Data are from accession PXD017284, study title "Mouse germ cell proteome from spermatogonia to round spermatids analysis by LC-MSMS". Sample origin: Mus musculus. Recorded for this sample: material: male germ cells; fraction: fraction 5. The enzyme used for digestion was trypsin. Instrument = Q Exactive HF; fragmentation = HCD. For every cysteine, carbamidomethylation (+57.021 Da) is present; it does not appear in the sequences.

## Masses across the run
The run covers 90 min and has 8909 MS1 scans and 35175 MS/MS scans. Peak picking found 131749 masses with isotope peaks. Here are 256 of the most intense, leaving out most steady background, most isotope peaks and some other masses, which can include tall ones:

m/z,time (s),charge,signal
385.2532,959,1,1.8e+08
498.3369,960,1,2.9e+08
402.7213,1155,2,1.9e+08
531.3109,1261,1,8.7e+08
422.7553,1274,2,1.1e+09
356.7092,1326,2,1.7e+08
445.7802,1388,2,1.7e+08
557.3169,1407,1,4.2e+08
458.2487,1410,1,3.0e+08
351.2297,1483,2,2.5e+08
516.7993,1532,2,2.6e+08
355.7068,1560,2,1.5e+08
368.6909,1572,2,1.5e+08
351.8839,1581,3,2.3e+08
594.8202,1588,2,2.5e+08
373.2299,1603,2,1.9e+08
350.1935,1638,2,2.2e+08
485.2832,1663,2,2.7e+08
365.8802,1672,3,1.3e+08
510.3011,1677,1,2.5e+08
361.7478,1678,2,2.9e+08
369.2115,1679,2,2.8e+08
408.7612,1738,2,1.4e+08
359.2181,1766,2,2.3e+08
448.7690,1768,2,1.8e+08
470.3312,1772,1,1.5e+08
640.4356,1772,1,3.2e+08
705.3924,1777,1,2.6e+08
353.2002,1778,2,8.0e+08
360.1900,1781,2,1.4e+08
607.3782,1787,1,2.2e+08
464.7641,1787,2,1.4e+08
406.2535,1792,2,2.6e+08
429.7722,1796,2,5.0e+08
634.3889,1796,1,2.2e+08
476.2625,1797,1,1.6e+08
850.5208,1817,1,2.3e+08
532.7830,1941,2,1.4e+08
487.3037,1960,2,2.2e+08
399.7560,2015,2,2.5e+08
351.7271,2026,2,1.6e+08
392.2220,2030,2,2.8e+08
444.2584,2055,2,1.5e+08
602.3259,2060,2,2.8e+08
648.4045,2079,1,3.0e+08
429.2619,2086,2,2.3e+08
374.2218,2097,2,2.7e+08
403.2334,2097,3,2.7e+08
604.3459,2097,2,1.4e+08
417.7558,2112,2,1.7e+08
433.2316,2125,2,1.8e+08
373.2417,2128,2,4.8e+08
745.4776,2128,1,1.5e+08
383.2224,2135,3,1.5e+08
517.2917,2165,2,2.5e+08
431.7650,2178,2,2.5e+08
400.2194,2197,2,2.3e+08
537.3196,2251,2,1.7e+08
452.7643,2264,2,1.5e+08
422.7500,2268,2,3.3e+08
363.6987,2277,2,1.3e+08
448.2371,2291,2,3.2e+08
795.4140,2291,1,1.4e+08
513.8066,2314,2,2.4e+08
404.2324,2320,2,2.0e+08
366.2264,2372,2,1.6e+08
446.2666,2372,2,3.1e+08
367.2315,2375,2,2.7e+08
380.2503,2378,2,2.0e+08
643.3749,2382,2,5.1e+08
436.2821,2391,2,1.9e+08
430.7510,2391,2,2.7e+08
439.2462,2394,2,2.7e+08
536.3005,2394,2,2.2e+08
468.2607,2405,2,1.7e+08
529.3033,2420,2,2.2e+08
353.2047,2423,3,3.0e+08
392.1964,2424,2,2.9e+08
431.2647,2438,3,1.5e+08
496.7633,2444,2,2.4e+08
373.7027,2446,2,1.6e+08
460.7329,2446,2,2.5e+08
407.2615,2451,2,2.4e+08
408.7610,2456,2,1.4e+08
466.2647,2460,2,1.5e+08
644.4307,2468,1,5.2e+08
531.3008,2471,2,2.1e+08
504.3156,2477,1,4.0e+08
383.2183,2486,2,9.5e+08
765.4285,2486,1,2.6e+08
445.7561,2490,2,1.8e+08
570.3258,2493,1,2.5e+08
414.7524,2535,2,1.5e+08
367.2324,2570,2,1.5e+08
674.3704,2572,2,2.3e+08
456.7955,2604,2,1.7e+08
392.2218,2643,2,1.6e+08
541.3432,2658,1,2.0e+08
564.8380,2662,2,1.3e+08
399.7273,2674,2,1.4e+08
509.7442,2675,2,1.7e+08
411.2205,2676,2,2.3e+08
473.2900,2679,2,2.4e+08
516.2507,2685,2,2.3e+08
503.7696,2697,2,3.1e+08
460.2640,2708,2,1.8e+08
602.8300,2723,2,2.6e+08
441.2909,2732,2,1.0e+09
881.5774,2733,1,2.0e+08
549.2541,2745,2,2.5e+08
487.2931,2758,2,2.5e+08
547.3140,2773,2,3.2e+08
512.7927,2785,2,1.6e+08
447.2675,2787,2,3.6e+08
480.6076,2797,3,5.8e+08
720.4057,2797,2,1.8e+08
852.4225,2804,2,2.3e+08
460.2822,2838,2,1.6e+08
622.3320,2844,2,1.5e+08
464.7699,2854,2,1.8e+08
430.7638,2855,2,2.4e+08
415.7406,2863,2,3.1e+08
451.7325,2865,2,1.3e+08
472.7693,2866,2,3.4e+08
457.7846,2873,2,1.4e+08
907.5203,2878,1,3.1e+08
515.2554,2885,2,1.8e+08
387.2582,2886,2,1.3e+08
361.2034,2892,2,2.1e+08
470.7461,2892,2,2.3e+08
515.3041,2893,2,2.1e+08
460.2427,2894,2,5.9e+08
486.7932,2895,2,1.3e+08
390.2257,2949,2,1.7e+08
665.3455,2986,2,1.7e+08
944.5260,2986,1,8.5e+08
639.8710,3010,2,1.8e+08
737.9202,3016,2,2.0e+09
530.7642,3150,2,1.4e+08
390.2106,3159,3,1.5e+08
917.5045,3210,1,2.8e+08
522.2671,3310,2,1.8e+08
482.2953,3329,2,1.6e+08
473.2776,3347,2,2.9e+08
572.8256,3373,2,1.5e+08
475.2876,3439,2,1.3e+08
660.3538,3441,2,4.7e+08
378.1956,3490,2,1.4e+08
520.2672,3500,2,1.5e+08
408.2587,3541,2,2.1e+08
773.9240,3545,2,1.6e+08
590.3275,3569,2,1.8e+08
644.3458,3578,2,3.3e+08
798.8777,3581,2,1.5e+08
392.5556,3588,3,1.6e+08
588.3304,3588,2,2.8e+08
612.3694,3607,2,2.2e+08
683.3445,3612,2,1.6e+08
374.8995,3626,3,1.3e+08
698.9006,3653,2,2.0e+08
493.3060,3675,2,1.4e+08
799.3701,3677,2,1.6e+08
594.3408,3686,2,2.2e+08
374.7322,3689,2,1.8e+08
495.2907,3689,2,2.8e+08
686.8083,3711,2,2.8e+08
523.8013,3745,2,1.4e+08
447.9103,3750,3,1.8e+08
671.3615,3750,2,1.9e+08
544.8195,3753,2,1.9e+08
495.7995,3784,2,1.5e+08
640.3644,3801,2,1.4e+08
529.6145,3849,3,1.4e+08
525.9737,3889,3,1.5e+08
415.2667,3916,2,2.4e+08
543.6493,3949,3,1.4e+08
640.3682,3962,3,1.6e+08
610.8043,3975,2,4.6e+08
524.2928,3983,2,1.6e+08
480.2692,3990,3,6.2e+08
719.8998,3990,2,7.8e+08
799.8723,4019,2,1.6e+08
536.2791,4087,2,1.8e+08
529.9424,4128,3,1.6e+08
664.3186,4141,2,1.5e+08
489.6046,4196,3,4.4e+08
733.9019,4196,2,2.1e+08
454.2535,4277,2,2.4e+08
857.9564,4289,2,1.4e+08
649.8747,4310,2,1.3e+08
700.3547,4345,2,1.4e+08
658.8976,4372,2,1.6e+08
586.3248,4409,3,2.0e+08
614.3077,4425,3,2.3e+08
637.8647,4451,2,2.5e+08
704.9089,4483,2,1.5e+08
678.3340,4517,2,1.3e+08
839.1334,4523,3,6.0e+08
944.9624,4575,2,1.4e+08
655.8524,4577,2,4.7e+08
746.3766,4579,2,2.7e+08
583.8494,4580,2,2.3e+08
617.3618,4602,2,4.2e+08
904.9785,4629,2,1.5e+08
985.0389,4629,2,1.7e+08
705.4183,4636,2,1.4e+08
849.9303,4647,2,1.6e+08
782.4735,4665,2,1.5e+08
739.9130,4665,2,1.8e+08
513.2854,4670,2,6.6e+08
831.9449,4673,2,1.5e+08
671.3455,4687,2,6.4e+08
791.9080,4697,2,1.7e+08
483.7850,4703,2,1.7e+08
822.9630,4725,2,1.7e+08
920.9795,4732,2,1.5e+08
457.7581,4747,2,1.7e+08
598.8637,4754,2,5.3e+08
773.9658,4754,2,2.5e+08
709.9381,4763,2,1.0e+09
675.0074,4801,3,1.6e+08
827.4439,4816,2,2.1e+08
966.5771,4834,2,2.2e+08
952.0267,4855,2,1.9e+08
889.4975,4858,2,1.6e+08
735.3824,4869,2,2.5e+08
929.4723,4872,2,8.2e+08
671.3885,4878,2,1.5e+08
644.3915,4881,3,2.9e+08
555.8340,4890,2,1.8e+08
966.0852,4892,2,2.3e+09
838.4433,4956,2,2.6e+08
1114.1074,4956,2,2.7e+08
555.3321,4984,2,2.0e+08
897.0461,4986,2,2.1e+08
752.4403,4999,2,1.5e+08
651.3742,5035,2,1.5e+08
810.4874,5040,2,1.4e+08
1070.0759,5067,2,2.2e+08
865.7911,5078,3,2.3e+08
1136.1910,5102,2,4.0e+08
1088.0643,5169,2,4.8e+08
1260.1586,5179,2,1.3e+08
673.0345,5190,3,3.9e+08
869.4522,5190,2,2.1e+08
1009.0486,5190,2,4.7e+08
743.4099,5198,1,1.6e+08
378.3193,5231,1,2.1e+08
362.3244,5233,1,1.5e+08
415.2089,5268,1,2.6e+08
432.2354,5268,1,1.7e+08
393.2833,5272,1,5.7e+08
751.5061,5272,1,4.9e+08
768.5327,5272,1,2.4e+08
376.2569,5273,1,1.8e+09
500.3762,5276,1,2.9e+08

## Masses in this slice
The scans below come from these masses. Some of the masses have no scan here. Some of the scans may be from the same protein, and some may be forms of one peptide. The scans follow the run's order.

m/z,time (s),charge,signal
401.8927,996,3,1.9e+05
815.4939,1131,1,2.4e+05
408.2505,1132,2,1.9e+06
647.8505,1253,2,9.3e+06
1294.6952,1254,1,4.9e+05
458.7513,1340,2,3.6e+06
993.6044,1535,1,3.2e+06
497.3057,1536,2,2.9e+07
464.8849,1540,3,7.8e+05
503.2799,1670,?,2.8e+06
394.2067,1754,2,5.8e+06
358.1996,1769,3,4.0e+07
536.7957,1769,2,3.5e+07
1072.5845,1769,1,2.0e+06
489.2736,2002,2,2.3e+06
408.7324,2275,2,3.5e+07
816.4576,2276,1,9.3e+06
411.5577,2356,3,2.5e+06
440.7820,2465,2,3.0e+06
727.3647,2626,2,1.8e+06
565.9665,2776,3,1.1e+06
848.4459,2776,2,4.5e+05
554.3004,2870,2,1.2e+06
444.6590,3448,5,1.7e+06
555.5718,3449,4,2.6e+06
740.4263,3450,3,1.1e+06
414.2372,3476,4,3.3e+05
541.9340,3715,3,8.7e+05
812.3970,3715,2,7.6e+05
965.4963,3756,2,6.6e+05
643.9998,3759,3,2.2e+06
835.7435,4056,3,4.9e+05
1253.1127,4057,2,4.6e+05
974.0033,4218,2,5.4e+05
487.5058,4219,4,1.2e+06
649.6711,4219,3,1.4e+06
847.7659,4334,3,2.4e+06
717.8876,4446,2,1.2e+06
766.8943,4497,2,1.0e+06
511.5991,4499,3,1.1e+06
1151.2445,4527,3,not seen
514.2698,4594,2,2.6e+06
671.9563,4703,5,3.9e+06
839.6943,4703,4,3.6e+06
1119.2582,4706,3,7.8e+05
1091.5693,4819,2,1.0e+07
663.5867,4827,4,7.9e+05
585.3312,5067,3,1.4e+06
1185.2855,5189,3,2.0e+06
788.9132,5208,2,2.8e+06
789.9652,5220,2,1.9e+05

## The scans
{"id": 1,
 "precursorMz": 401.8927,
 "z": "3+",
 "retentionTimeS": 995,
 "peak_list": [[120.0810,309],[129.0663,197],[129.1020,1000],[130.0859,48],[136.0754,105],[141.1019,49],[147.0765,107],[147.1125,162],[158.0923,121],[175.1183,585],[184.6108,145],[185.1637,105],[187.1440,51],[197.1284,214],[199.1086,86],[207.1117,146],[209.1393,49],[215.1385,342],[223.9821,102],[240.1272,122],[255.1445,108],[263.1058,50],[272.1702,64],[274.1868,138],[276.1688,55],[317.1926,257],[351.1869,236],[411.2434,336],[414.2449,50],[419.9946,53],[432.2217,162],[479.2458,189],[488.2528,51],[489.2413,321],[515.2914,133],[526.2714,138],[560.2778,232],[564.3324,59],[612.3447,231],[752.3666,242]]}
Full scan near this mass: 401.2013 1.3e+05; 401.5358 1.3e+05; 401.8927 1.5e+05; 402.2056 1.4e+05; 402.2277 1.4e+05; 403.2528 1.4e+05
Assigned peaks: y1 +R at 175.12; y2 +P at 272.17; y4 +AA at 414.24; y5 +T at 515.29; y6 +P at 612.34; b3 +RGH at 351.19; b4 +Q at 479.25; b4++ at 240.13; y1-NH3 at 158.09; y2-NH3 at 255.14
Best candidate: RGHQLPTAAPR
Confidence: high
Close rivals: -

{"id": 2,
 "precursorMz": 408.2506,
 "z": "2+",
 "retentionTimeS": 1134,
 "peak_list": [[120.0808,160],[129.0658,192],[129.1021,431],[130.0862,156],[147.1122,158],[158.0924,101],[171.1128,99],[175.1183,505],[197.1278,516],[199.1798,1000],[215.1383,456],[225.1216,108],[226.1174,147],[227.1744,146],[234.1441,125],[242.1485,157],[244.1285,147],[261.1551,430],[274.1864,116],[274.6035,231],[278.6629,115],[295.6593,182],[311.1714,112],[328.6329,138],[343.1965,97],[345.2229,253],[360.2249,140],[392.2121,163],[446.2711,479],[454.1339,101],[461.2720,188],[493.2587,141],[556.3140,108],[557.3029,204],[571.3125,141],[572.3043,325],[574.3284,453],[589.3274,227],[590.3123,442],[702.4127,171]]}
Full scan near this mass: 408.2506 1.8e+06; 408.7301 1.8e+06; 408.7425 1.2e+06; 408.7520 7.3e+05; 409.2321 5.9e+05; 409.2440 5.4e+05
Assigned peaks: y1 +K at 147.11; y2 +N at 261.16; y3 +V at 360.22; y4 +T at 461.27; y5 +Q at 589.33; y6 +L at 702.41; b2 +IL at 227.17; y1-H2O at 129.10; y1-NH3 at 130.09; y2-NH3 at 244.13; y3-NH3 at 343.20; y5-H2O at 571.31; y5-NH3 at 572.30; a2 at 199.18
Best candidate: ILQTVNK
Confidence: high
Close rivals: -

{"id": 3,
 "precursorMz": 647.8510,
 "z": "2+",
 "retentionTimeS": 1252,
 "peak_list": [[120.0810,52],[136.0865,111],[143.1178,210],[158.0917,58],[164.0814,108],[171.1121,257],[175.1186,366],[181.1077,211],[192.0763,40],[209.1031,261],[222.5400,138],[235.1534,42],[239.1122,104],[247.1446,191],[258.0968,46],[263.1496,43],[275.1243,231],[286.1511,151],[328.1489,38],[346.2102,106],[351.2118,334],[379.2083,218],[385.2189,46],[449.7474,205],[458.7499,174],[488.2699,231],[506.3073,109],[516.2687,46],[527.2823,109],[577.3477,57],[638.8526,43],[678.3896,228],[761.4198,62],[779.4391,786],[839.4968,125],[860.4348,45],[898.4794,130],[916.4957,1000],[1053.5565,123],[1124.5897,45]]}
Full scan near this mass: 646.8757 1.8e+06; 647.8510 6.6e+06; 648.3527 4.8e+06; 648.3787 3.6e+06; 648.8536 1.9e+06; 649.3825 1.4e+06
Assigned peaks: y1 +R at 175.12; y4 +AFI at 506.31; y5 +A at 577.35; y6 +T at 678.39; y7 +T at 779.44; y8 +H at 916.50; y8++ at 458.75; y9 +H at 1053.56; y9++ at 527.28; y10 +A at 1124.59; b2 +AV at 171.11; b4 +AH at 379.21; b5 +H at 516.27; b9 at 860.43; y1-NH3 at 158.09; y8-H2O at 898.48; y8-H2O++ at 449.75; a2 at 143.12; a4 at 351.21; a5 at 488.27; p-H2O++ at 638.85; int AH-CO at 181.11; int AH at 209.10; int HT at 239.11; int HH at 275.12; imm F at 120.08
Best candidate: AVAHHTTAAFIR
Confidence: high
Close rivals: -

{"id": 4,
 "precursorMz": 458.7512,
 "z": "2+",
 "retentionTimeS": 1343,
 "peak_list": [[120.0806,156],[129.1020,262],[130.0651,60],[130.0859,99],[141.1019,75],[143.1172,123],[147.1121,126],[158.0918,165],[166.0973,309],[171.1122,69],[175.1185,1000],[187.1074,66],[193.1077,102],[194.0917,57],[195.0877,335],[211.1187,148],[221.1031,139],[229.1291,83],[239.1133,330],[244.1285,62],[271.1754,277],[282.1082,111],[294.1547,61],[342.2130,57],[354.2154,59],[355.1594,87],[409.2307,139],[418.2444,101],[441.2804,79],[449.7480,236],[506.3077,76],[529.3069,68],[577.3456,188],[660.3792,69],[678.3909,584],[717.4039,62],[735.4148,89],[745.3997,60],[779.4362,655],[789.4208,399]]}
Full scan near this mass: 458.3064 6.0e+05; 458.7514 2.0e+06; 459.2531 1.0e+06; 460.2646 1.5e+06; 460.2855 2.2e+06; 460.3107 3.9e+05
Compared with scan 3, the neutral mass is about 378.20 Da lighter. Shared peaks include that scan's y1, y4, y5, y6 and y7.
Assigned peaks: y1 +R at 175.12; y4 +AFI at 506.31; y5 +A at 577.35; y6 +T at 678.39; y7 +T at 779.44; b2 +HT at 239.11; y1-NH3 at 158.09; y2-NH3 at 271.18; y3-NH3 at 418.24; y6-H2O at 660.38; b2-H2O at 221.10; a2 at 211.12; p-H2O++ at 449.75; int TAA at 244.13; imm F at 120.08
Best candidate: HTTAAFIR
Confidence: high
Close rivals: -

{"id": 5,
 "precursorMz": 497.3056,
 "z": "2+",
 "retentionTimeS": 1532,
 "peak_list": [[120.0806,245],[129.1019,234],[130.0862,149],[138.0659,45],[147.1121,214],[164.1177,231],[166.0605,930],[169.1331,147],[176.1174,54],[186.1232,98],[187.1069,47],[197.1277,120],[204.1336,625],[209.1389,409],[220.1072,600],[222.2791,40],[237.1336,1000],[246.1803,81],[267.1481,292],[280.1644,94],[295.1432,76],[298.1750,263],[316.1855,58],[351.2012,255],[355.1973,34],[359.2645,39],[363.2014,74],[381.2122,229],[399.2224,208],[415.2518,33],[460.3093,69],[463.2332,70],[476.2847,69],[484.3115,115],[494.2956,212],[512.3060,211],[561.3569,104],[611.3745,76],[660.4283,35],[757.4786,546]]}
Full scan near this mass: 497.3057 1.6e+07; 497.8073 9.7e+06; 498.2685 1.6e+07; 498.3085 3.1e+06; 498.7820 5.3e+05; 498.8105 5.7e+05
Assigned peaks: y1 +K at 147.11; y2 +V at 246.18; y3 +L at 359.26; y4 +T at 460.31; y5 +T at 561.36; y6 +V at 660.43; y7 +P at 757.48; b2 +VH at 237.13; y1-H2O at 129.10; y1-NH3 at 130.09; a2 at 209.14; int PVT-H2O at 280.16; int PVT at 298.18; int TTL at 316.19; int PVTT at 399.22; int VTTL at 415.25; int PVTTL at 512.31; int PVTTLV at 611.37
Best candidate: VHPVTTLVK
Confidence: high
Close rivals: -

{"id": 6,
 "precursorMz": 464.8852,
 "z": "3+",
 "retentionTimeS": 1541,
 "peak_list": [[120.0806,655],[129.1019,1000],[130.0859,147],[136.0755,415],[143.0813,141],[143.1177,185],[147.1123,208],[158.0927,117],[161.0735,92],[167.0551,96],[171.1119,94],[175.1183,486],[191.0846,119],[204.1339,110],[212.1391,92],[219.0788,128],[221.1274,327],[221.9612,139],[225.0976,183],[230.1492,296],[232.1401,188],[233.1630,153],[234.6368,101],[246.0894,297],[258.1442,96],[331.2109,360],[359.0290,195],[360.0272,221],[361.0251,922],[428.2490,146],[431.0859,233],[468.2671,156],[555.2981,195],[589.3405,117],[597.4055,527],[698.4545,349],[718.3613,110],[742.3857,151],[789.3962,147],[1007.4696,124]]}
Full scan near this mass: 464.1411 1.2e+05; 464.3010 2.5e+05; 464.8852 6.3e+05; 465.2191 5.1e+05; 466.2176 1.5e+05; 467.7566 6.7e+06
Assigned peaks: y1 +R at 175.12; y2 +G at 232.14; y3 +V at 331.21; y4 +H at 468.27; y4++ at 234.64; y5 +S at 555.30; y6 +Y at 718.36; y7 +A at 789.40; y9 +SM at 1007.47; y1-NH3 at 158.09; a2 at 221.13; imm F at 120.08; imm Y at 136.08
Best candidate: TFHSMAYSHVGR
Confidence: high
Close rivals: -

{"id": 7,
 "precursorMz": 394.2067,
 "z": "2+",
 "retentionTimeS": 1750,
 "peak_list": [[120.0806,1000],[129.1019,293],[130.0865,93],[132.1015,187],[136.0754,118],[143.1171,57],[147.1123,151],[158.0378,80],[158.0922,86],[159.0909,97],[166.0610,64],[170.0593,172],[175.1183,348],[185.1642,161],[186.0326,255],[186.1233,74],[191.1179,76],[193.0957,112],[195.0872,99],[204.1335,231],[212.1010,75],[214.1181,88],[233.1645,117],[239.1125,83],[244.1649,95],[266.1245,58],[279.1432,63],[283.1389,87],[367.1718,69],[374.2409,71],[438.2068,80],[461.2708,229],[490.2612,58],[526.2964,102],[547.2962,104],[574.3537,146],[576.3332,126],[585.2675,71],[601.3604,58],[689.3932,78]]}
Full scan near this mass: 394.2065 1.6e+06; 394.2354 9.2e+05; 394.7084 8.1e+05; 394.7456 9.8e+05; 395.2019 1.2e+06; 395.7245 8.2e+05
Assigned peaks: y1 +L at 132.10; b6 at 585.27; a2 at 191.12; int HGA at 266.12; int ATHG at 367.17; imm F at 120.08
Best candidate: FATHGAAL
Confidence: low
Close rivals: -

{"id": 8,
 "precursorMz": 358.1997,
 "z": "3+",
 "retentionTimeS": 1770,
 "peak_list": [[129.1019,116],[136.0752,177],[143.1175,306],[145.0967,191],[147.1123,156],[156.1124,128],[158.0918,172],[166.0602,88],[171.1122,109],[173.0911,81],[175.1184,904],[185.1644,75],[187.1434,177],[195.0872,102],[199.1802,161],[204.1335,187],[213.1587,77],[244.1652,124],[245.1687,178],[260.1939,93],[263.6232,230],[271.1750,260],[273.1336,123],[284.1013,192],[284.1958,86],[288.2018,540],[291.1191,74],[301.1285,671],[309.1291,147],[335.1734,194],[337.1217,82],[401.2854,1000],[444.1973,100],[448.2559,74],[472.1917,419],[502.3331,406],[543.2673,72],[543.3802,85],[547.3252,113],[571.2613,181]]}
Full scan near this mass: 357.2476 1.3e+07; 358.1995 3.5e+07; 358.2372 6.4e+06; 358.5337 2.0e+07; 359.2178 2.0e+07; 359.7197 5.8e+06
Assigned peaks: y1 +R at 175.12; y2 +L at 288.20; y3 +L at 401.29; y4 +T at 502.33; b2 +YH at 301.13; b4 +GN at 472.19; b5 +V at 571.26; y1-NH3 at 158.09; y2-NH3 at 271.18; a2 at 273.13; a4 at 444.20; a5 at 543.27; int HG at 195.09; int HGN at 309.13; imm Y at 136.08
Best candidate: YHGNVTLLR
Confidence: high
Close rivals: -

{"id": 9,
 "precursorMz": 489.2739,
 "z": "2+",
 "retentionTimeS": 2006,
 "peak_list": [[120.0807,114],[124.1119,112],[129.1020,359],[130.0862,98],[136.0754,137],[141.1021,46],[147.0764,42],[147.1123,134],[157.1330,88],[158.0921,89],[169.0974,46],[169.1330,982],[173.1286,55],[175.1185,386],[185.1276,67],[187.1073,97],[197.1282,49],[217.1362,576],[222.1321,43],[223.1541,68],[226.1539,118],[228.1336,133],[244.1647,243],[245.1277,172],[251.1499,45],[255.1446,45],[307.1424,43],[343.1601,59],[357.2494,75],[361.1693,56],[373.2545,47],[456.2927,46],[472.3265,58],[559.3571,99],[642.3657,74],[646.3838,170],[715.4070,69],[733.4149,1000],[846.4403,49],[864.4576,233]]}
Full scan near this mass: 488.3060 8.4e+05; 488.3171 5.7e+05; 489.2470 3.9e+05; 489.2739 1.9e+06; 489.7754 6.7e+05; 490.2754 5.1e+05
Assigned peaks: y1 +R at 175.12; y3 +VV at 373.25; y4 +V at 472.33; y5 +S at 559.36; y6 +S at 646.38; y7 +S at 733.41; y8 +M at 864.46; b2 +LM at 245.13; y1-NH3 at 158.09; y7-H2O at 715.41; y8-H2O at 846.44; a2 at 217.14; int SV-H2O at 169.10; int SV at 187.11; int SSSV at 361.17
Best candidate: LMSSSVVVR
Confidence: high
Close rivals: -

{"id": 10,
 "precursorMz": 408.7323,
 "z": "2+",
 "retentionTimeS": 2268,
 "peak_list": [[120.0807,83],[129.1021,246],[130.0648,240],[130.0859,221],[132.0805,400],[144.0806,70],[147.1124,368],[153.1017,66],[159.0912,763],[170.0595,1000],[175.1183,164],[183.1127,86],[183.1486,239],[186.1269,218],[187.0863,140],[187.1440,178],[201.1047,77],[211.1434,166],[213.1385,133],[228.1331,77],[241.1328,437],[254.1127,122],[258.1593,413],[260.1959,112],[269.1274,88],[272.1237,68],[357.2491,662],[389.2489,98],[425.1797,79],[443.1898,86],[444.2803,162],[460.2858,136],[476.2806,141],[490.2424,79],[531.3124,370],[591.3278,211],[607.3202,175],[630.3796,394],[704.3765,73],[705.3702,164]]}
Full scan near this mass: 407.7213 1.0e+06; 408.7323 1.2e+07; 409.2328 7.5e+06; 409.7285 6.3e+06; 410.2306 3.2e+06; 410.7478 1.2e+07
Assigned peaks: y1 +K at 147.11; y2 +L at 260.20; y3 +P at 357.25; y4 +S at 444.28; y5 +S at 531.31; y6 +V at 630.38; y1-H2O at 129.10; y1-NH3 at 130.09; a2 at 258.16; int SSP-H2O at 254.11; int SSP at 272.12; imm W at 159.09
Best candidate: WVSSPLK
Confidence: high
Close rivals: -

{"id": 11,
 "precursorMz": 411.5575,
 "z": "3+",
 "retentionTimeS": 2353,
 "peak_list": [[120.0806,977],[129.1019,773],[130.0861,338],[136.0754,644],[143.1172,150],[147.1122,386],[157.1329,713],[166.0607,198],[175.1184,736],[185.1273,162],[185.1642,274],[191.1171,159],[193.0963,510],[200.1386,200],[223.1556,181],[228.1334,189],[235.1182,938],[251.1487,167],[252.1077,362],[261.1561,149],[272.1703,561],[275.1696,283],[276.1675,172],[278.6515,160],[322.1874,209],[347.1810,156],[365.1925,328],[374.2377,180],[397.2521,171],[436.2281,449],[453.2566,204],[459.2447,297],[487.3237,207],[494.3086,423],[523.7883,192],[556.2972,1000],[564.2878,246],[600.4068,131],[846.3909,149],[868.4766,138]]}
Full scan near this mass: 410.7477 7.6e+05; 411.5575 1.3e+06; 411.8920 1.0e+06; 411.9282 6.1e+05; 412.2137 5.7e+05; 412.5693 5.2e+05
Assigned peaks: y1 +R at 175.12; y2 +F at 322.19; y3 +H at 459.24; y4 +P at 556.30; y4++ at 278.65; y7 +AQL at 868.48; b2 +HN at 252.11; b3 +L at 365.19; b4 +A at 436.23; b5 +Q at 564.29; b3-H2O at 347.18; imm F at 120.08
Best candidate: HNLAQLPHFR
Confidence: high
Close rivals: -

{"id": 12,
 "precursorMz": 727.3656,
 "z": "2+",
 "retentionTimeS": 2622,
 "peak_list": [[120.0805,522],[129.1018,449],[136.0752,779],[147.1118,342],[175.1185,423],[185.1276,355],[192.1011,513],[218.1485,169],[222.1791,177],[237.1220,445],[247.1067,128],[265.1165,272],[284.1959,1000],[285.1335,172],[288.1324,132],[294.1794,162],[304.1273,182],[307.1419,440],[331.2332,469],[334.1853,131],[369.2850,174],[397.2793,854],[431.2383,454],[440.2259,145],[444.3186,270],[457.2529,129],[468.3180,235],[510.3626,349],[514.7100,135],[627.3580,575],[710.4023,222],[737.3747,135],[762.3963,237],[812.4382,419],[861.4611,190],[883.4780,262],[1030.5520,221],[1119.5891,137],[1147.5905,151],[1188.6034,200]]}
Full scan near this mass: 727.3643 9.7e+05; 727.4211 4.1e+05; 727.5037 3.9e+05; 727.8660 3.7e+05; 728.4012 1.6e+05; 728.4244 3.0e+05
Assigned peaks: y1 +K at 147.11; y2 +F at 294.18; y3 +H at 431.24; y5 +PV at 627.36; y7 +GQ at 812.44; y8 +A at 883.48; y11 +GTF at 1188.60; b2 +YT at 265.12; y1-H2O at 129.10; b2-H2O at 247.11; b3-H2O at 304.13; a2 at 237.12; int PVH at 334.19; imm F at 120.08; imm Y at 136.08
Best candidate: YTGTFAGQPVHFK at M+1
Confidence: fairly high
Close rivals: -

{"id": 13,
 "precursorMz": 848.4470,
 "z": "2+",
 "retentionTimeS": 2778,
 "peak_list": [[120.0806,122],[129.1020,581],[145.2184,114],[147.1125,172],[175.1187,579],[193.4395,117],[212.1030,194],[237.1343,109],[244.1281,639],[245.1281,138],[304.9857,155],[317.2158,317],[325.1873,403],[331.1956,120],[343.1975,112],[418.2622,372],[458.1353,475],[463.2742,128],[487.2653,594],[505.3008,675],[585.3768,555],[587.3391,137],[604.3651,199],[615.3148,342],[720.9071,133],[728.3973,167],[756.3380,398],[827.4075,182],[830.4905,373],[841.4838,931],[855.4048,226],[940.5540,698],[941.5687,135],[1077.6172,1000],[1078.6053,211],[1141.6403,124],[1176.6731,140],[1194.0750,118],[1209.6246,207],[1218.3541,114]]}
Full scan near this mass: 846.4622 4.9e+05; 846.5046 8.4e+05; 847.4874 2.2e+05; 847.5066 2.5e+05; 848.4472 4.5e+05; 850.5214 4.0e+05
Assigned peaks: y1 +R at 175.12; y4 +PNT at 487.27; y5 +Q at 615.31; y6 +L at 728.40; y7 +I at 841.48; y8 +V at 940.55; y9 +H at 1077.62; y10 +V at 1176.67; b8 at 756.34; b9 +V at 855.40; b12 +ILQ at 1209.62; a9 at 827.41; int PN at 212.10; int VH at 237.13; imm F at 120.08
Best candidate: GFGGSNVHVILQPNTR
Confidence: high
Close rivals: -

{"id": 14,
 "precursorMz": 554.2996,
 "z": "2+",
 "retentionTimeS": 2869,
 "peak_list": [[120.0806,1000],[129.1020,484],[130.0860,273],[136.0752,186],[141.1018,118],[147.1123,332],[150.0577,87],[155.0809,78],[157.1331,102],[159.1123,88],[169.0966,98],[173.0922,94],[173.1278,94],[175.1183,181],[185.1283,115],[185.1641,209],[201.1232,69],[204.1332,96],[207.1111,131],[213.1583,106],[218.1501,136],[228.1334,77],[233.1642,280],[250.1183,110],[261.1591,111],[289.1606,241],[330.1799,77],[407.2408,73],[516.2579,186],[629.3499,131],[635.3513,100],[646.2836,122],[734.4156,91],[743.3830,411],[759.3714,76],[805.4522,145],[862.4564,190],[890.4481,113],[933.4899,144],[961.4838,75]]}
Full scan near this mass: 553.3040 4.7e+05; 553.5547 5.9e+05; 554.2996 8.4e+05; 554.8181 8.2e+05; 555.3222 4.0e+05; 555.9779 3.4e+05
Assigned peaks: y1 +K at 147.11; y2 +A at 218.15; b4 at 516.26; b5 +L at 629.35; b6 +N at 743.38; b7 +F at 890.45; b8 +A at 961.48; y1-H2O at 129.10; y1-NH3 at 130.09; y2-NH3 at 201.12; y8-H2O at 933.49; b4-NH3++ at 250.12; a7 at 862.46; int LN at 228.13; imm F at 120.08
Best candidate: RDMILNFAK
Confidence: high
Close rivals: -

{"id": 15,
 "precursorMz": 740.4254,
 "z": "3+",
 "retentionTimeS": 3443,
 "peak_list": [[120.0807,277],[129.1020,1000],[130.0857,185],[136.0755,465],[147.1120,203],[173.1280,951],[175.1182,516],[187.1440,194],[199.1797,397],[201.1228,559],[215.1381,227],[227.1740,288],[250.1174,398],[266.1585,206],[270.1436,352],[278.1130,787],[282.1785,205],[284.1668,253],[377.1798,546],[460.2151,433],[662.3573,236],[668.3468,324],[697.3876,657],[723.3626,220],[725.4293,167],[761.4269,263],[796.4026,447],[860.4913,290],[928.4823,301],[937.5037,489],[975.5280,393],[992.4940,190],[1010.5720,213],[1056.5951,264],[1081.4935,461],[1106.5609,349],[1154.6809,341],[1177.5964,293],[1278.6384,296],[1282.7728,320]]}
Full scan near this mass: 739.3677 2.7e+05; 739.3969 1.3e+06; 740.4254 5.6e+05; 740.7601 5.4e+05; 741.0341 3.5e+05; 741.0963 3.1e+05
Assigned peaks: y1 +K at 147.11; y2 +H at 284.17; y7 at 725.43; y9 +PN[Deamidated] at 937.50; b2 +IL at 227.17; b10 at 1154.68; b11 +K at 1282.77; y1-H2O at 129.10; y1-NH3 at 130.09; y2-H2O at 266.16; a2 at 199.18
Best candidate: ILSTIDRELLKPN[Deamidated]ASVALHK
Confidence: fairly high
Close rivals: -

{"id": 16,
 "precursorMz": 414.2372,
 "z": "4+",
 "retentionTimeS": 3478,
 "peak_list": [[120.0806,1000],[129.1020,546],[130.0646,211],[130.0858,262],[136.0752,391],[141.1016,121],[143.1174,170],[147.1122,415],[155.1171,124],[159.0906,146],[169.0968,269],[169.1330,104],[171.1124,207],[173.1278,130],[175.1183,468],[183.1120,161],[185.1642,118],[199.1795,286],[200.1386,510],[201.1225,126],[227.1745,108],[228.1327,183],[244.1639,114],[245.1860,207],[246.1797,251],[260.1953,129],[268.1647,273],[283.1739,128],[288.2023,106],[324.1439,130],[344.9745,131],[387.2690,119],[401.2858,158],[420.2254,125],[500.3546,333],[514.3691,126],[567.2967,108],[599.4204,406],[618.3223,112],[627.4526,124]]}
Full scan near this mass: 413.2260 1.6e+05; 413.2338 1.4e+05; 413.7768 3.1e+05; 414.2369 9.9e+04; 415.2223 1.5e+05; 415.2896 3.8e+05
Assigned peaks: y1 +K at 147.11; y2 +V at 246.18; b2 +KA at 200.14; y1-H2O at 129.10; y1-NH3 at 130.09; b2-NH3 at 183.11
Best candidate: KAHMAVLSIQDLTVK
Confidence: low
Close rivals: -

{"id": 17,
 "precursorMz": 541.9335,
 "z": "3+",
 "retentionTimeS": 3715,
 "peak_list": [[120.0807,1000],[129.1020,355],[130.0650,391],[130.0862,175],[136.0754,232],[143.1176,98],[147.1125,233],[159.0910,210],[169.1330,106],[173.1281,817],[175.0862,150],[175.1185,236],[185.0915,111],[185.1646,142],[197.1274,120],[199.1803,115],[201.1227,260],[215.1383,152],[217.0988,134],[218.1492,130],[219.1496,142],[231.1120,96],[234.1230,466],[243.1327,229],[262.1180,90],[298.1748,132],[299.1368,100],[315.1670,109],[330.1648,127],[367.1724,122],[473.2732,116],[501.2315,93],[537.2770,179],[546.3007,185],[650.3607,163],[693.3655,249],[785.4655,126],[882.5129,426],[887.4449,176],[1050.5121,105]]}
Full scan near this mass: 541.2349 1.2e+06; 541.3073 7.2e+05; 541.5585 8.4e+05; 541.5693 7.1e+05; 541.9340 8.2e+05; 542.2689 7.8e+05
Assigned peaks: y1 +R at 175.12; y5 at 546.30; y6 +F at 693.37; y8 +GH at 887.44; y9 +Y at 1050.51; b2 +TV at 201.12; a2 at 173.13; imm F at 120.08; imm Y at 136.08
Best candidate: TVLEMYGHFSGINR
Confidence: fairly high
Close rivals: -

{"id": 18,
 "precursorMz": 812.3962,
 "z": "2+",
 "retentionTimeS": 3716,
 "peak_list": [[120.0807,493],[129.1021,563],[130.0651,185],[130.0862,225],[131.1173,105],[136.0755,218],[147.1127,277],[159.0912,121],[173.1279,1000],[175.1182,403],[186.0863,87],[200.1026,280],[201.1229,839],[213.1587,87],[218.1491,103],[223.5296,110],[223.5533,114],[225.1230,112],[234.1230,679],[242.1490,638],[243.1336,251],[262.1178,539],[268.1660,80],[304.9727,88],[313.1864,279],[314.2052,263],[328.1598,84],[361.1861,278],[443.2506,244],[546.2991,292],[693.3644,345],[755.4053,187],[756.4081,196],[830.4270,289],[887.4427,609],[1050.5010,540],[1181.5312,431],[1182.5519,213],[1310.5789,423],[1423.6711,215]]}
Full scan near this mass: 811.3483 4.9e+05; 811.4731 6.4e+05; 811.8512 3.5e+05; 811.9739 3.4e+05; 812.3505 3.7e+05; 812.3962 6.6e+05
The same neutral mass as scan 17, in a different charge state and at about the same time. Shared peaks include scan 17's b2, y1, y5, y6, y8 and y9.
Assigned peaks: y1 +R at 175.12; y5 at 546.30; y6 +F at 693.36; y7 +H at 830.43; y8 +G at 887.44; y9 +Y at 1050.50; y10 +M at 1181.53; y11 +E at 1310.58; y12 +L at 1423.67; b2 +TV at 201.12; b3 +L at 314.21; b4 +E at 443.25; a2 at 173.13; int VL at 213.16; int LE-H2O at 225.12; int LE at 243.13; imm F at 120.08; imm Y at 136.08
Best candidate: TVLEMYGHFSGINR
Confidence: high
Close rivals: -

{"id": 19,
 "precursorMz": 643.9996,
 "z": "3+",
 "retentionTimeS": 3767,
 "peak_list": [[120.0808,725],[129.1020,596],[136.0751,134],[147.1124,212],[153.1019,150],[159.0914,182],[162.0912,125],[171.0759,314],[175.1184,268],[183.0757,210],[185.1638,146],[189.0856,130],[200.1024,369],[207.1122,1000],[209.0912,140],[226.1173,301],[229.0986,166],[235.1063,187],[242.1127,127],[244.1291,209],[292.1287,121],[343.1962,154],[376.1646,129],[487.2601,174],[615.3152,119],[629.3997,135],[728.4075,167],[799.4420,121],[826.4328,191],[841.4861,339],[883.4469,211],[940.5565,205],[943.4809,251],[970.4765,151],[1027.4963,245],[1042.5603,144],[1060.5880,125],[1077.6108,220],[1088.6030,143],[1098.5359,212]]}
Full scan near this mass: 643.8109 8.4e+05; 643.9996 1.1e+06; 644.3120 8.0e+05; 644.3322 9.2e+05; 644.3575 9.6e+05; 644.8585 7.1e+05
Against scan 13, the neutral mass is about 234.10 Da heavier. Shared peaks include scan 13's y1, y4, y5, y6, y7, y8 and y9.
Assigned peaks: y1 +R at 175.12; y4 +PNT at 487.26; y5 +Q at 615.32; y6 +L at 728.41; y7 +I at 841.49; y8 +V at 940.56; y9 +H at 1077.61; b2 +SF at 235.11; b3 +G at 292.13; y9-NH3 at 1060.59; a2 at 207.11; imm F at 120.08
Best candidate: SFGFGGSNVHVILQPNTR
Confidence: high
Close rivals: -

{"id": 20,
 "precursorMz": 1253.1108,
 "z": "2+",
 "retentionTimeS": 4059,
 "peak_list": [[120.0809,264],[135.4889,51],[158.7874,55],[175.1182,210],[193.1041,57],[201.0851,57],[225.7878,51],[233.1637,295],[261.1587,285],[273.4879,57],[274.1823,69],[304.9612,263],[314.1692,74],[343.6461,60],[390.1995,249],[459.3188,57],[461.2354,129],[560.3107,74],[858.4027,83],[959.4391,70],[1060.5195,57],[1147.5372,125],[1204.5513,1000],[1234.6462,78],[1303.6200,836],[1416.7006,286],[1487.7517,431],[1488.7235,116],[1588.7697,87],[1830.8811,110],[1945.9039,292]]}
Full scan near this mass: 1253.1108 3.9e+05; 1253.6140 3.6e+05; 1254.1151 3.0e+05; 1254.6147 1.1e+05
Assigned peaks: y1 +R at 175.12; y2 +V at 274.18; y7 at 858.40; y8 +T at 959.44; y9 +T at 1060.52; y10 +S at 1147.54; y11 +G at 1204.55; y12 +V at 1303.62; y13 +I at 1416.70; y14 +A at 1487.75; y15 +T at 1588.77; y17 +QN at 1830.88; y18 +D at 1945.90; b2 +FL at 261.16; b3 +E at 390.20; b4 +A at 461.24; b5 +V at 560.31; a2 at 233.16; int EA at 201.09; int LEA at 314.17; imm F at 120.08
Best candidate: FLEAVDQNTAIVGSTTGSNYYVR
Confidence: high
Close rivals: -

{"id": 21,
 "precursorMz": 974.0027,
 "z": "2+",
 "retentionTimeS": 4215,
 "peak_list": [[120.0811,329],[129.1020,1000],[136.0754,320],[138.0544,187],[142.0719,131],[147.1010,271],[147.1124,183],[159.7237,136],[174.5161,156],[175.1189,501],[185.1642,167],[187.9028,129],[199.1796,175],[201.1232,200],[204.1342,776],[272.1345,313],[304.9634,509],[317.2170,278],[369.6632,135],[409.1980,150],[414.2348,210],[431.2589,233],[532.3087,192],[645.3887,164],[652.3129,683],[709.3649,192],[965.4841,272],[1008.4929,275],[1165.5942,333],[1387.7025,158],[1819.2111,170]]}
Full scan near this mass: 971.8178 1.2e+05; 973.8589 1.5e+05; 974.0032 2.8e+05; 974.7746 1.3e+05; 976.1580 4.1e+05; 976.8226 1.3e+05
Assigned peaks: y1 +K at 147.11; y2 +G at 204.13; y3 +L at 317.22; y4 +N at 431.26; y5 +T at 532.31; y6 +L at 645.39; b2 +RD at 272.13; b3 +H at 409.20; b5 +KD at 652.31; b8 +NLE at 1008.49; y1-H2O at 129.10; y4-NH3 at 414.23; p-NH3++ at 965.48; imm F at 120.08
Best candidate: RDHKDNLEFFLTNLGK
Confidence: high
Close rivals: -

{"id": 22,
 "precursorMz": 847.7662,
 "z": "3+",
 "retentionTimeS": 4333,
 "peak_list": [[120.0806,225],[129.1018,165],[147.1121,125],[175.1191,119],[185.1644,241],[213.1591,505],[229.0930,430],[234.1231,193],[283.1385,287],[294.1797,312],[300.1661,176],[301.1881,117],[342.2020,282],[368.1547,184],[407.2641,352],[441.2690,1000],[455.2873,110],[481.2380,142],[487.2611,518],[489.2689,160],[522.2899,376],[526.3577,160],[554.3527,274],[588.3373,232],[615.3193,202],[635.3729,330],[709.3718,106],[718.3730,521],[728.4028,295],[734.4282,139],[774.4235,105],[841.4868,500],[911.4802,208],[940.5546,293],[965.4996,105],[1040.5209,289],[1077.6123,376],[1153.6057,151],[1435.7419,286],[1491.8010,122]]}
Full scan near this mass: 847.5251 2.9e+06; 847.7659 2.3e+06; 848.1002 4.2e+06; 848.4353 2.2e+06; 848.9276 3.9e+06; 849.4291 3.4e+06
Compared with scan 19, this peptide measures about 611.30 Da heavier. Recurring here: scan 19's y1, y4, y5, y6, y7, y8 and y9.
Assigned peaks: y1 +R at 175.12; y4 +PNT at 487.26; y5 +Q at 615.32; y6 +L at 728.40; y7 +I at 841.49; y8 +V at 940.55; y9 +H at 1077.61; y14 at 1491.80; y18++ at 965.50; b3 +GGN at 229.09; b5-NH3 at 368.15; b6-NH3 at 481.24; imm F at 120.08
Best candidate: GGNVGINSFGFGGSNVHVILQPNTR
Confidence: fairly high
Close rivals: -

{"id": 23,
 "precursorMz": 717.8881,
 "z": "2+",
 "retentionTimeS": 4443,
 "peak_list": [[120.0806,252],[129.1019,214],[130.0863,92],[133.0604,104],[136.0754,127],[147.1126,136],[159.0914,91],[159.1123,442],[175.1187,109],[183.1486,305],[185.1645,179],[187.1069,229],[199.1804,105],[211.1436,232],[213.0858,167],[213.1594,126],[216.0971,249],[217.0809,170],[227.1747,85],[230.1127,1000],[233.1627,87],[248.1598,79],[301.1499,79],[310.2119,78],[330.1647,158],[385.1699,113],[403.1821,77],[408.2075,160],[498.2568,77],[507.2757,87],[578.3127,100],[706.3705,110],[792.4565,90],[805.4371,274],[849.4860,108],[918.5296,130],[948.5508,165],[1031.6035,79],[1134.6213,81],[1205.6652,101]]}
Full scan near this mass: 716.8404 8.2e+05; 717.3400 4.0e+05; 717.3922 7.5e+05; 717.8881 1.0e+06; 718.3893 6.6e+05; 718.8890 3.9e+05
Assigned peaks: y1 +N at 133.06; y2 +P at 230.11; y3 +A at 301.15; b2 +VL at 213.16; b7 at 792.46; b8 +G at 849.49; b9 +V at 948.55; b10 +W at 1134.62; b11 +A at 1205.67; y2-NH3 at 213.09; a2 at 185.16; int SLE at 330.16; imm W at 159.09
Best candidate: VLLSLEHGVWAPN
Confidence: high
Close rivals: -

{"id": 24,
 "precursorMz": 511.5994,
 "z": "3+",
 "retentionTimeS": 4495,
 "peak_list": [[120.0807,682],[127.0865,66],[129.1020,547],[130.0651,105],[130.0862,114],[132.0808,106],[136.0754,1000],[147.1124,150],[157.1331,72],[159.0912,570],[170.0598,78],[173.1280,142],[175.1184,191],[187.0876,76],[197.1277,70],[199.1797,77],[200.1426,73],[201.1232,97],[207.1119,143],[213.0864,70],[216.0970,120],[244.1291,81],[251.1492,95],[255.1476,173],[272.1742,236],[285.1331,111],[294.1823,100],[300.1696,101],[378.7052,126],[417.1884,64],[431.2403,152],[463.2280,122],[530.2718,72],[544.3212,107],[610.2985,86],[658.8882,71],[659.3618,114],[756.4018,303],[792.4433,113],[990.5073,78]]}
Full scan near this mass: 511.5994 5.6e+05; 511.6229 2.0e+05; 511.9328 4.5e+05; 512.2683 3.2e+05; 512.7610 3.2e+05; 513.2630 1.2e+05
Assigned peaks: y1 +K at 147.11; y2 +F at 294.18; y3 +H at 431.24; y4 +I at 544.32; y5 +D at 659.36; y6 +P at 756.40; y6++ at 378.71; y8 +AY at 990.51; b3 +SGV at 244.13; y1-H2O at 129.10; y1-NH3 at 130.09; int PD at 213.09; int IH at 251.15; int WL-CO at 272.17; int HF at 285.13; int WL at 300.17; int PDIH at 463.23; int PDIHF at 610.30; imm F at 120.08; imm Y at 136.08; imm W at 159.09
Best candidate: SGVWLAYPDIHFK
Confidence: high
Close rivals: -

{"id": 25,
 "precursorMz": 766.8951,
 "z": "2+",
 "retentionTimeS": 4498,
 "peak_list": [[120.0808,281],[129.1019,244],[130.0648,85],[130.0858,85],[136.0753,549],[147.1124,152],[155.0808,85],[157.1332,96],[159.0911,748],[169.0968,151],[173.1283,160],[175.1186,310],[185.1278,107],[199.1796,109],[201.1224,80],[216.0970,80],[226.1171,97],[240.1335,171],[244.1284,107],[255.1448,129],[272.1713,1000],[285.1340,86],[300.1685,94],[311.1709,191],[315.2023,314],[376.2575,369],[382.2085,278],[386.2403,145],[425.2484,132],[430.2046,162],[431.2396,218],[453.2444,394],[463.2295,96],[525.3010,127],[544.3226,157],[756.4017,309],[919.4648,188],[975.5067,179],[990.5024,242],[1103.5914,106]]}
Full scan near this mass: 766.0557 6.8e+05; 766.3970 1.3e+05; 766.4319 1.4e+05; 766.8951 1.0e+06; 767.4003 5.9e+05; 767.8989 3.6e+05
Same neutral mass as scan 24, in a different charge state and at about the same time. Shared peaks include that scan's b3, y1, y3, y4, y6 and y8.
Assigned peaks: y1 +K at 147.11; y3 +HF at 431.24; y4 +I at 544.32; y6 +PD at 756.40; y7 +Y at 919.46; y8 +A at 990.50; y9 +L at 1103.59; b3 +SGV at 244.13; b4 +W at 430.20; y1-H2O at 129.10; y1-NH3 at 130.09; b3-H2O at 226.12; int PDIH at 463.23; imm F at 120.08; imm Y at 136.08; imm W at 159.09
Best candidate: SGVWLAYPDIHFK
Confidence: high
Close rivals: -

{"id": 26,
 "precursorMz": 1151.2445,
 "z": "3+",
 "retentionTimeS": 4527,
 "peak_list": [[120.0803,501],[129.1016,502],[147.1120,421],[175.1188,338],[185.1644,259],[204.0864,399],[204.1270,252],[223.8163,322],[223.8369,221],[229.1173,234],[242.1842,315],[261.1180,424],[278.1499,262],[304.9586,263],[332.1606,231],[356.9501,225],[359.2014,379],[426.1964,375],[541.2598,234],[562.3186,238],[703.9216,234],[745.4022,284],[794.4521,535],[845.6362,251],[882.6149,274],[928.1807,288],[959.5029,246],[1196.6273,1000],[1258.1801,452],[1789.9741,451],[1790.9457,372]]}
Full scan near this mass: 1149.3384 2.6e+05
Assigned peaks: no ion series assigned
Best candidate: unassigned

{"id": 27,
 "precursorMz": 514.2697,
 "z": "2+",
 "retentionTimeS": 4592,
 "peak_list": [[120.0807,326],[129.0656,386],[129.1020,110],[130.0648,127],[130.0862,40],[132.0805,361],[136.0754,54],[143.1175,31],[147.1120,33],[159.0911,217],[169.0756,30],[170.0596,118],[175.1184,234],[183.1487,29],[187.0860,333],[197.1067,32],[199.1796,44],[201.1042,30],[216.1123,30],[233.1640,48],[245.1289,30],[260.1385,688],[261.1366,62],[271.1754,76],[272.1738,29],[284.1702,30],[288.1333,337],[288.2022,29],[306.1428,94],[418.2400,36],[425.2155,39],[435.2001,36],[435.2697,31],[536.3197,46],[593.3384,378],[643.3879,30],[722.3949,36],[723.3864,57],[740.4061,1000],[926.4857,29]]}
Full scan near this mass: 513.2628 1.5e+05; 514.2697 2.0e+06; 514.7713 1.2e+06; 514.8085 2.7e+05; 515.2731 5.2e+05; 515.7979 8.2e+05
Assigned peaks: y1 +R at 175.12; y2 +I at 288.20; y3 +F at 435.27; y4 +T at 536.32; y5 +G at 593.34; y6 +F at 740.41; y7 +W at 926.49; b2 +TW at 288.13; b3 +F at 435.20; y2-NH3 at 271.18; y3-NH3 at 418.24; y6-H2O at 722.39; y6-NH3 at 723.39; a2 at 260.14; int FGT at 306.14; imm F at 120.08; imm W at 159.09
Best candidate: TWFGTFIR
Confidence: high
Close rivals: -

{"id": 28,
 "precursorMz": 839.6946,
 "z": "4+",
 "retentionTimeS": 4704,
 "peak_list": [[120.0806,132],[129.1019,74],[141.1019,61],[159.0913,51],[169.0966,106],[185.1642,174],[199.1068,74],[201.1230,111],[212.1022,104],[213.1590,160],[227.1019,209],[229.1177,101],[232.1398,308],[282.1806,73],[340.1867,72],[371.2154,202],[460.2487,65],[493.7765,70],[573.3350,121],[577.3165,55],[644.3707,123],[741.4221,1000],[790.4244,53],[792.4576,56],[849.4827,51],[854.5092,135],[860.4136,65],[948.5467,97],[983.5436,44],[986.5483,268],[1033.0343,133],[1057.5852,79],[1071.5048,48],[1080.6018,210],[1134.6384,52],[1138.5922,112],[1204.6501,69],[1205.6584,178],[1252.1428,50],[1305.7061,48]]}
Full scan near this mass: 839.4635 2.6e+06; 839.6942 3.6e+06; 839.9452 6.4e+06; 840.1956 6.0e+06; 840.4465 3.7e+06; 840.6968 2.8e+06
Against scan 23, the neutral mass is about 1920.99 Da heavier. The peaks in common include that scan's b2, b7, b8, b9, b10 and b11.
Assigned peaks: y2 +GR at 232.14; y4 +LD at 460.25; y5 +L at 573.34; y6 +A at 644.37; y7 +P at 741.42; y7++ at 371.22; y8 +I at 854.51; y9 +E at 983.54; y10 +P at 1080.60; b2 +VL at 213.16; b7 at 792.46; b8 +G at 849.48; b9 +V at 948.55; b10 +W at 1134.64; b11 +A at 1205.66; b18++ at 1033.03; b20++ +PN at 1138.59; a2 at 185.16; int AP-CO at 141.10; int AP at 169.10; int PE-CO at 199.11; int LS at 201.12; int PN at 212.10; int PE at 227.10; int IPA at 282.18; int PEI at 340.19; imm F at 120.08; imm W at 159.09
Best candidate: VLLSLEHGVWAPNLHFHNPNPEIPALLDGR
Confidence: high
Close rivals: -
Further peaks fit a co-eluting peptide: VETGVLKPGMVVTFAPVNVTTEVK, 3+, precursor 839.13. Ions: b2 at 229.12; y5 at 577.32; y7 at 790.42; y9 at 986.55; y10 at 1057.59; y11 at 1204.65; y12 at 1305.71

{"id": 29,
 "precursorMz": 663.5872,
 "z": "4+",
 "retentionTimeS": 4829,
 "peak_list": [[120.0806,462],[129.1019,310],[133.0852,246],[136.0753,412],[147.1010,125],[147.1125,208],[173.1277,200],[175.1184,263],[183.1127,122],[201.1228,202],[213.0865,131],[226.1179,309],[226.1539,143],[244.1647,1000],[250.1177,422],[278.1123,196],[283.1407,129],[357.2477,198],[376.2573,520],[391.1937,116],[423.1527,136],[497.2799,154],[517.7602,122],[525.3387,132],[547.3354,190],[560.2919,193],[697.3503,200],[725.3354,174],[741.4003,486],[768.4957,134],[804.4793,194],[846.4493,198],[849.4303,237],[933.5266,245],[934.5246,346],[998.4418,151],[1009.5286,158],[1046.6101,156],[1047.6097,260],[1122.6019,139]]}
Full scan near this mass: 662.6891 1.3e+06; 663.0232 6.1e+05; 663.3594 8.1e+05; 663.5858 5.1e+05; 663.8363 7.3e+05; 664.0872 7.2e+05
Assigned peaks: y1 +R at 175.12; y4 +HFT at 560.29; y5 +H at 697.35; y8 +QAL at 1009.53; y15++ at 846.45; imm F at 120.08
Best candidate: TCSSLSVPQGEAAQLLQALHHFTR
Confidence: fairly high
Close rivals: -

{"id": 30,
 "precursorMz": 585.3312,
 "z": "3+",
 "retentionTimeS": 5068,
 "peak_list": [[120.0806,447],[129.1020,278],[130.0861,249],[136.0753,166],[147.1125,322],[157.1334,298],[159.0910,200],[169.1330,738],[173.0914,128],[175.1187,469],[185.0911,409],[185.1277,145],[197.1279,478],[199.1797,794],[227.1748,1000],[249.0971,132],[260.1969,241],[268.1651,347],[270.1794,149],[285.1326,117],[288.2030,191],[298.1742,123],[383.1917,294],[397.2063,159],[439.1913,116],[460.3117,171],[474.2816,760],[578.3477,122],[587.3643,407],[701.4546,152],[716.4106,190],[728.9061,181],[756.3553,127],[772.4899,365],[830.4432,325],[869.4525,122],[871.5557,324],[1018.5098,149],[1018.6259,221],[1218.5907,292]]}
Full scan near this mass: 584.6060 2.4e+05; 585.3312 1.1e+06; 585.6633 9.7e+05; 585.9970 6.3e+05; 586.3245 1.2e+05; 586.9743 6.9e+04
Assigned peaks: y1 +K at 147.11; y2 +L at 260.20; y4 +SL at 460.31; y6 +LQ at 701.45; y7 +A at 772.49; y8 +V at 871.56; y9 +F at 1018.63; y10++ +H at 578.35; y13++ +TAE at 728.91; b2 +[Acetyl]-AA at 185.09; b3 +L at 298.17; y1-H2O at 129.10; y1-NH3 at 130.09; a3 at 270.18; int TAEH at 439.19; imm F at 120.08
Best candidate: [Acetyl]-AALTAEHFVALQSLLK
Confidence: high
Close rivals: -

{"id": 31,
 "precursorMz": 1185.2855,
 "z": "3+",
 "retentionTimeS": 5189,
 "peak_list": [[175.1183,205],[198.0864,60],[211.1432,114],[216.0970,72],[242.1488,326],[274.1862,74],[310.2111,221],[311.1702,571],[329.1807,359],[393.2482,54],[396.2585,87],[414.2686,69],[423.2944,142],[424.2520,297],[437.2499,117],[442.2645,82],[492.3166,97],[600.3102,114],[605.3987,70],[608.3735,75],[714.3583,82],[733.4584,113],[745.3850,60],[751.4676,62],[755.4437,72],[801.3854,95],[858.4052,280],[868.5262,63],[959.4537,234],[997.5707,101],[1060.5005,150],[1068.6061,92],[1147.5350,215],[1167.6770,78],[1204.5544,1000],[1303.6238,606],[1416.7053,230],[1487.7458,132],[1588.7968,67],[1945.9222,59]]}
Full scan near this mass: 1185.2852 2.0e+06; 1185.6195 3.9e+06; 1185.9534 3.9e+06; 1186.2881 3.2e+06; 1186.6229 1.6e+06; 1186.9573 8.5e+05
Relative to scan 20, the neutral mass is about 1048.63 Da heavier. Shared peaks include scan 20's y9, y10, y11, y12, y13, y14, y15 and y18.
Assigned peaks: y1 +R at 175.12; y2 +V at 274.19; y3 +Y at 437.25; y4 +Y at 600.31; y5 +N at 714.36; y6 +S at 801.39; y7 +G at 858.41; y8 +T at 959.45; y9 +T at 1060.50; y10 +S at 1147.54; y11 +G at 1204.55; y12 +V at 1303.62; y13 +I at 1416.71; y14 +A at 1487.75; y15 +T at 1588.80; y18 +DQN at 1945.92; b2 +IQ at 242.15; b3 +S at 329.18; b4 +I at 442.26; b7 +PLV at 751.47; b3-H2O at 311.17; b4-H2O at 424.25; b7-H2O at 733.46; a4 at 414.27; int QS-H2O at 198.09; int IP at 211.14; int QS at 216.10; int PLV at 310.21; int IPLV at 423.29; int PLVIGQ at 608.37
Best candidate: IQSIPLVIGQFLEAVDQNTAIVGSTTGSNYYVR
Confidence: high
Close rivals: -

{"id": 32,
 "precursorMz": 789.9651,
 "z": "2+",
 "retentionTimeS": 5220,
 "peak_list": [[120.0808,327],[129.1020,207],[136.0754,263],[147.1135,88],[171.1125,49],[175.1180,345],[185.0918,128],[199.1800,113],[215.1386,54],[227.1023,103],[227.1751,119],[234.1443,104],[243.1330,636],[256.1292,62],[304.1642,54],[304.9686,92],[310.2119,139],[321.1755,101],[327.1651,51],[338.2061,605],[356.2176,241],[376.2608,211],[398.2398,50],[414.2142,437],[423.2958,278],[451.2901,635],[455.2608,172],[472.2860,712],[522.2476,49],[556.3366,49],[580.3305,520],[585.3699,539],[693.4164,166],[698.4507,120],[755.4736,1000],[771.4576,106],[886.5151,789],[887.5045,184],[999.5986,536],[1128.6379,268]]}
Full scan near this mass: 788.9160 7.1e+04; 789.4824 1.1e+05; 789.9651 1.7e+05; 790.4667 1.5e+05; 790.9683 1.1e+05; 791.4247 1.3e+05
Assigned peaks: y1 +R at 175.12; y4 +PTV at 472.29; y5 +L at 585.37; y6 +I at 698.45; y7 +G at 755.47; y8 +M at 886.52; y9 +L at 999.60; y10 +E at 1128.64; b3 +[Gln->pyro-Glu]-QLL at 338.21; b4 +L at 451.29; b5 +E at 580.33; b6 +L at 693.42; y4-NH3 at 455.26; a3 at 310.21; a4 at 423.30; int GI at 171.11; int LL-CO at 199.18; int LE-CO at 215.14; int LL at 227.18; int LE at 243.13; int LLE at 356.22
Best candidate: [Gln->pyro-Glu]-QLLLELMGILPTVR
Confidence: high
Close rivals: -

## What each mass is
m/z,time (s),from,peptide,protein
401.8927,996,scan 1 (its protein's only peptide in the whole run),RGHQLPTAAPR,Pank1 (rests on one peptide)
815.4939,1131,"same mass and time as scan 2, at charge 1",ILQTVNK,Ints2
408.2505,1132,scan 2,ILQTVNK,Ints2
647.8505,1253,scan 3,AVAHHTTAAFIR,Psmc4
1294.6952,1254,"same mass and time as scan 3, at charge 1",AVAHHTTAAFIR,Psmc4
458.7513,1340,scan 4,HTTAAFIR,Psmc4
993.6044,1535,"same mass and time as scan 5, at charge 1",VHPVTTLVK,Ldhc
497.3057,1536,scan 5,VHPVTTLVK,Ldhc
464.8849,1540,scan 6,TFHSMAYSHVGR,Fbh1
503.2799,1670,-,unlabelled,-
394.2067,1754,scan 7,FATHGAAL (only a guess),"Pspc1, if the peptide is right"
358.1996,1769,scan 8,YHGNVTLLR,Fasn
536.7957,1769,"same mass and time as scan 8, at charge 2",YHGNVTLLR,Fasn
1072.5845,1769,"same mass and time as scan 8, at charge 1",YHGNVTLLR,Fasn
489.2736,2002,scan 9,LMSSSVVVR,Bltp3b
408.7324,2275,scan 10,WVSSPLK,Fasn (or a close relative)
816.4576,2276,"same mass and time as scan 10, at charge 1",WVSSPLK,Fasn (or a close relative)
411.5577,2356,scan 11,HNLAQLPHFR,Fbh1
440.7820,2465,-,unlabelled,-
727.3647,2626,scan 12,YTGTFAGQPVHFK at M+1,Top3b
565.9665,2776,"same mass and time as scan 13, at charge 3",GFGGSNVHVILQPNTR,Fasn
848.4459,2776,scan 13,GFGGSNVHVILQPNTR,Fasn
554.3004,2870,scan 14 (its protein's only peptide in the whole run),RDMILNFAK,Pfkfb2 (rests on one peptide)
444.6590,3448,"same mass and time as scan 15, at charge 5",ILSTIDRELLKPN[Deamidated]ASVALHK,Psmc4
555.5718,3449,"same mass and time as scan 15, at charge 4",ILSTIDRELLKPN[Deamidated]ASVALHK,Psmc4
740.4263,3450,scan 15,ILSTIDRELLKPN[Deamidated]ASVALHK,Psmc4
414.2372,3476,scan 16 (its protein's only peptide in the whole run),KAHMAVLSIQDLTVK (uncertain),"Jmy, if the peptide is right (rests on one peptide)"
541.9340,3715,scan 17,TVLEMYGHFSGINR,Ppip5k2
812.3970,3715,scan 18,TVLEMYGHFSGINR,Ppip5k2
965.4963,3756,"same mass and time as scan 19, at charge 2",SFGFGGSNVHVILQPNTR,Fasn
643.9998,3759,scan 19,SFGFGGSNVHVILQPNTR,Fasn
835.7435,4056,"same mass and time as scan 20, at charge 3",FLEAVDQNTAIVGSTTGSNYYVR,Psmc4
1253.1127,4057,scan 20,FLEAVDQNTAIVGSTTGSNYYVR,Psmc4
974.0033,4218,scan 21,RDHKDNLEFFLTNLGK,Fasn
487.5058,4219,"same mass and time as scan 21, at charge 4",RDHKDNLEFFLTNLGK,Fasn
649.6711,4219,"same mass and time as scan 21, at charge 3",RDHKDNLEFFLTNLGK,Fasn
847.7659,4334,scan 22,GGNVGINSFGFGGSNVHVILQPNTR,Fasn
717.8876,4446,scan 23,VLLSLEHGVWAPN,Fasn
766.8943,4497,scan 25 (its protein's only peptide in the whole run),SGVWLAYPDIHFK,Crybg3 (rests on one peptide)
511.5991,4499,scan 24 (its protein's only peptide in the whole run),SGVWLAYPDIHFK,Crybg3 (rests on one peptide)
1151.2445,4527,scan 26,unlabelled,-
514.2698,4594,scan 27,TWFGTFIR,Ints2
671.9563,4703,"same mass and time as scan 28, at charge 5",VLLSLEHGVWAPNLHFHNPNPEIPALLDGR,Fasn
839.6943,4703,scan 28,VLLSLEHGVWAPNLHFHNPNPEIPALLDGR,Fasn
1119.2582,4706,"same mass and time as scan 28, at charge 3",VLLSLEHGVWAPNLHFHNPNPEIPALLDGR,Fasn
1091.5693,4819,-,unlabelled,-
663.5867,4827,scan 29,TCSSLSVPQGEAAQLLQALHHFTR,Commd9
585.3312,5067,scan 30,[Acetyl]-AALTAEHFVALQSLLK,Commd9
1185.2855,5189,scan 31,IQSIPLVIGQFLEAVDQNTAIVGSTTGSNYYVR,Psmc4
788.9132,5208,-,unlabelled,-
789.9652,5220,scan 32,[Gln->pyro-Glu]-QLLLELMGILPTVR,Ints2

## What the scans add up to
- Scans 2, 27 and 32: 3 peptides of Integrator complex subunit 2 (Ints2, Q80UK8). These scans cover residues 308-315, 335-348 and 802-808 of its 1198 residues.
- Scans 3, 4, 15, 20 and 31: 5 peptides of 26S proteasome regulatory subunit 6B (Psmc4, P54775). These scans cover residues 82-134 and 218-229 of its 418 residues.
- Scans 6 and 11: 2 peptides of F-box DNA helicase 1 (Fbh1, Q8K2I9). These scans cover residues 509-520 and 896-905 of its 1042 residues.
- Scans 8, 10, 13, 19, 21, 22, 23 and 28: 8 peptides of Fatty acid synthase (Fasn, P19096). These scans cover residues 344-373, 385-409, 787-802, 1539-1545 and 2432-2440 of its 2504 residues. 1 of the peptides could also come from a close relative.
- Scans 29 and 30: 2 peptides of COMM domain-containing protein 9 (Commd9, Q8K2Q0). These scans cover residues 2-17 and 46-69 of its 198 residues.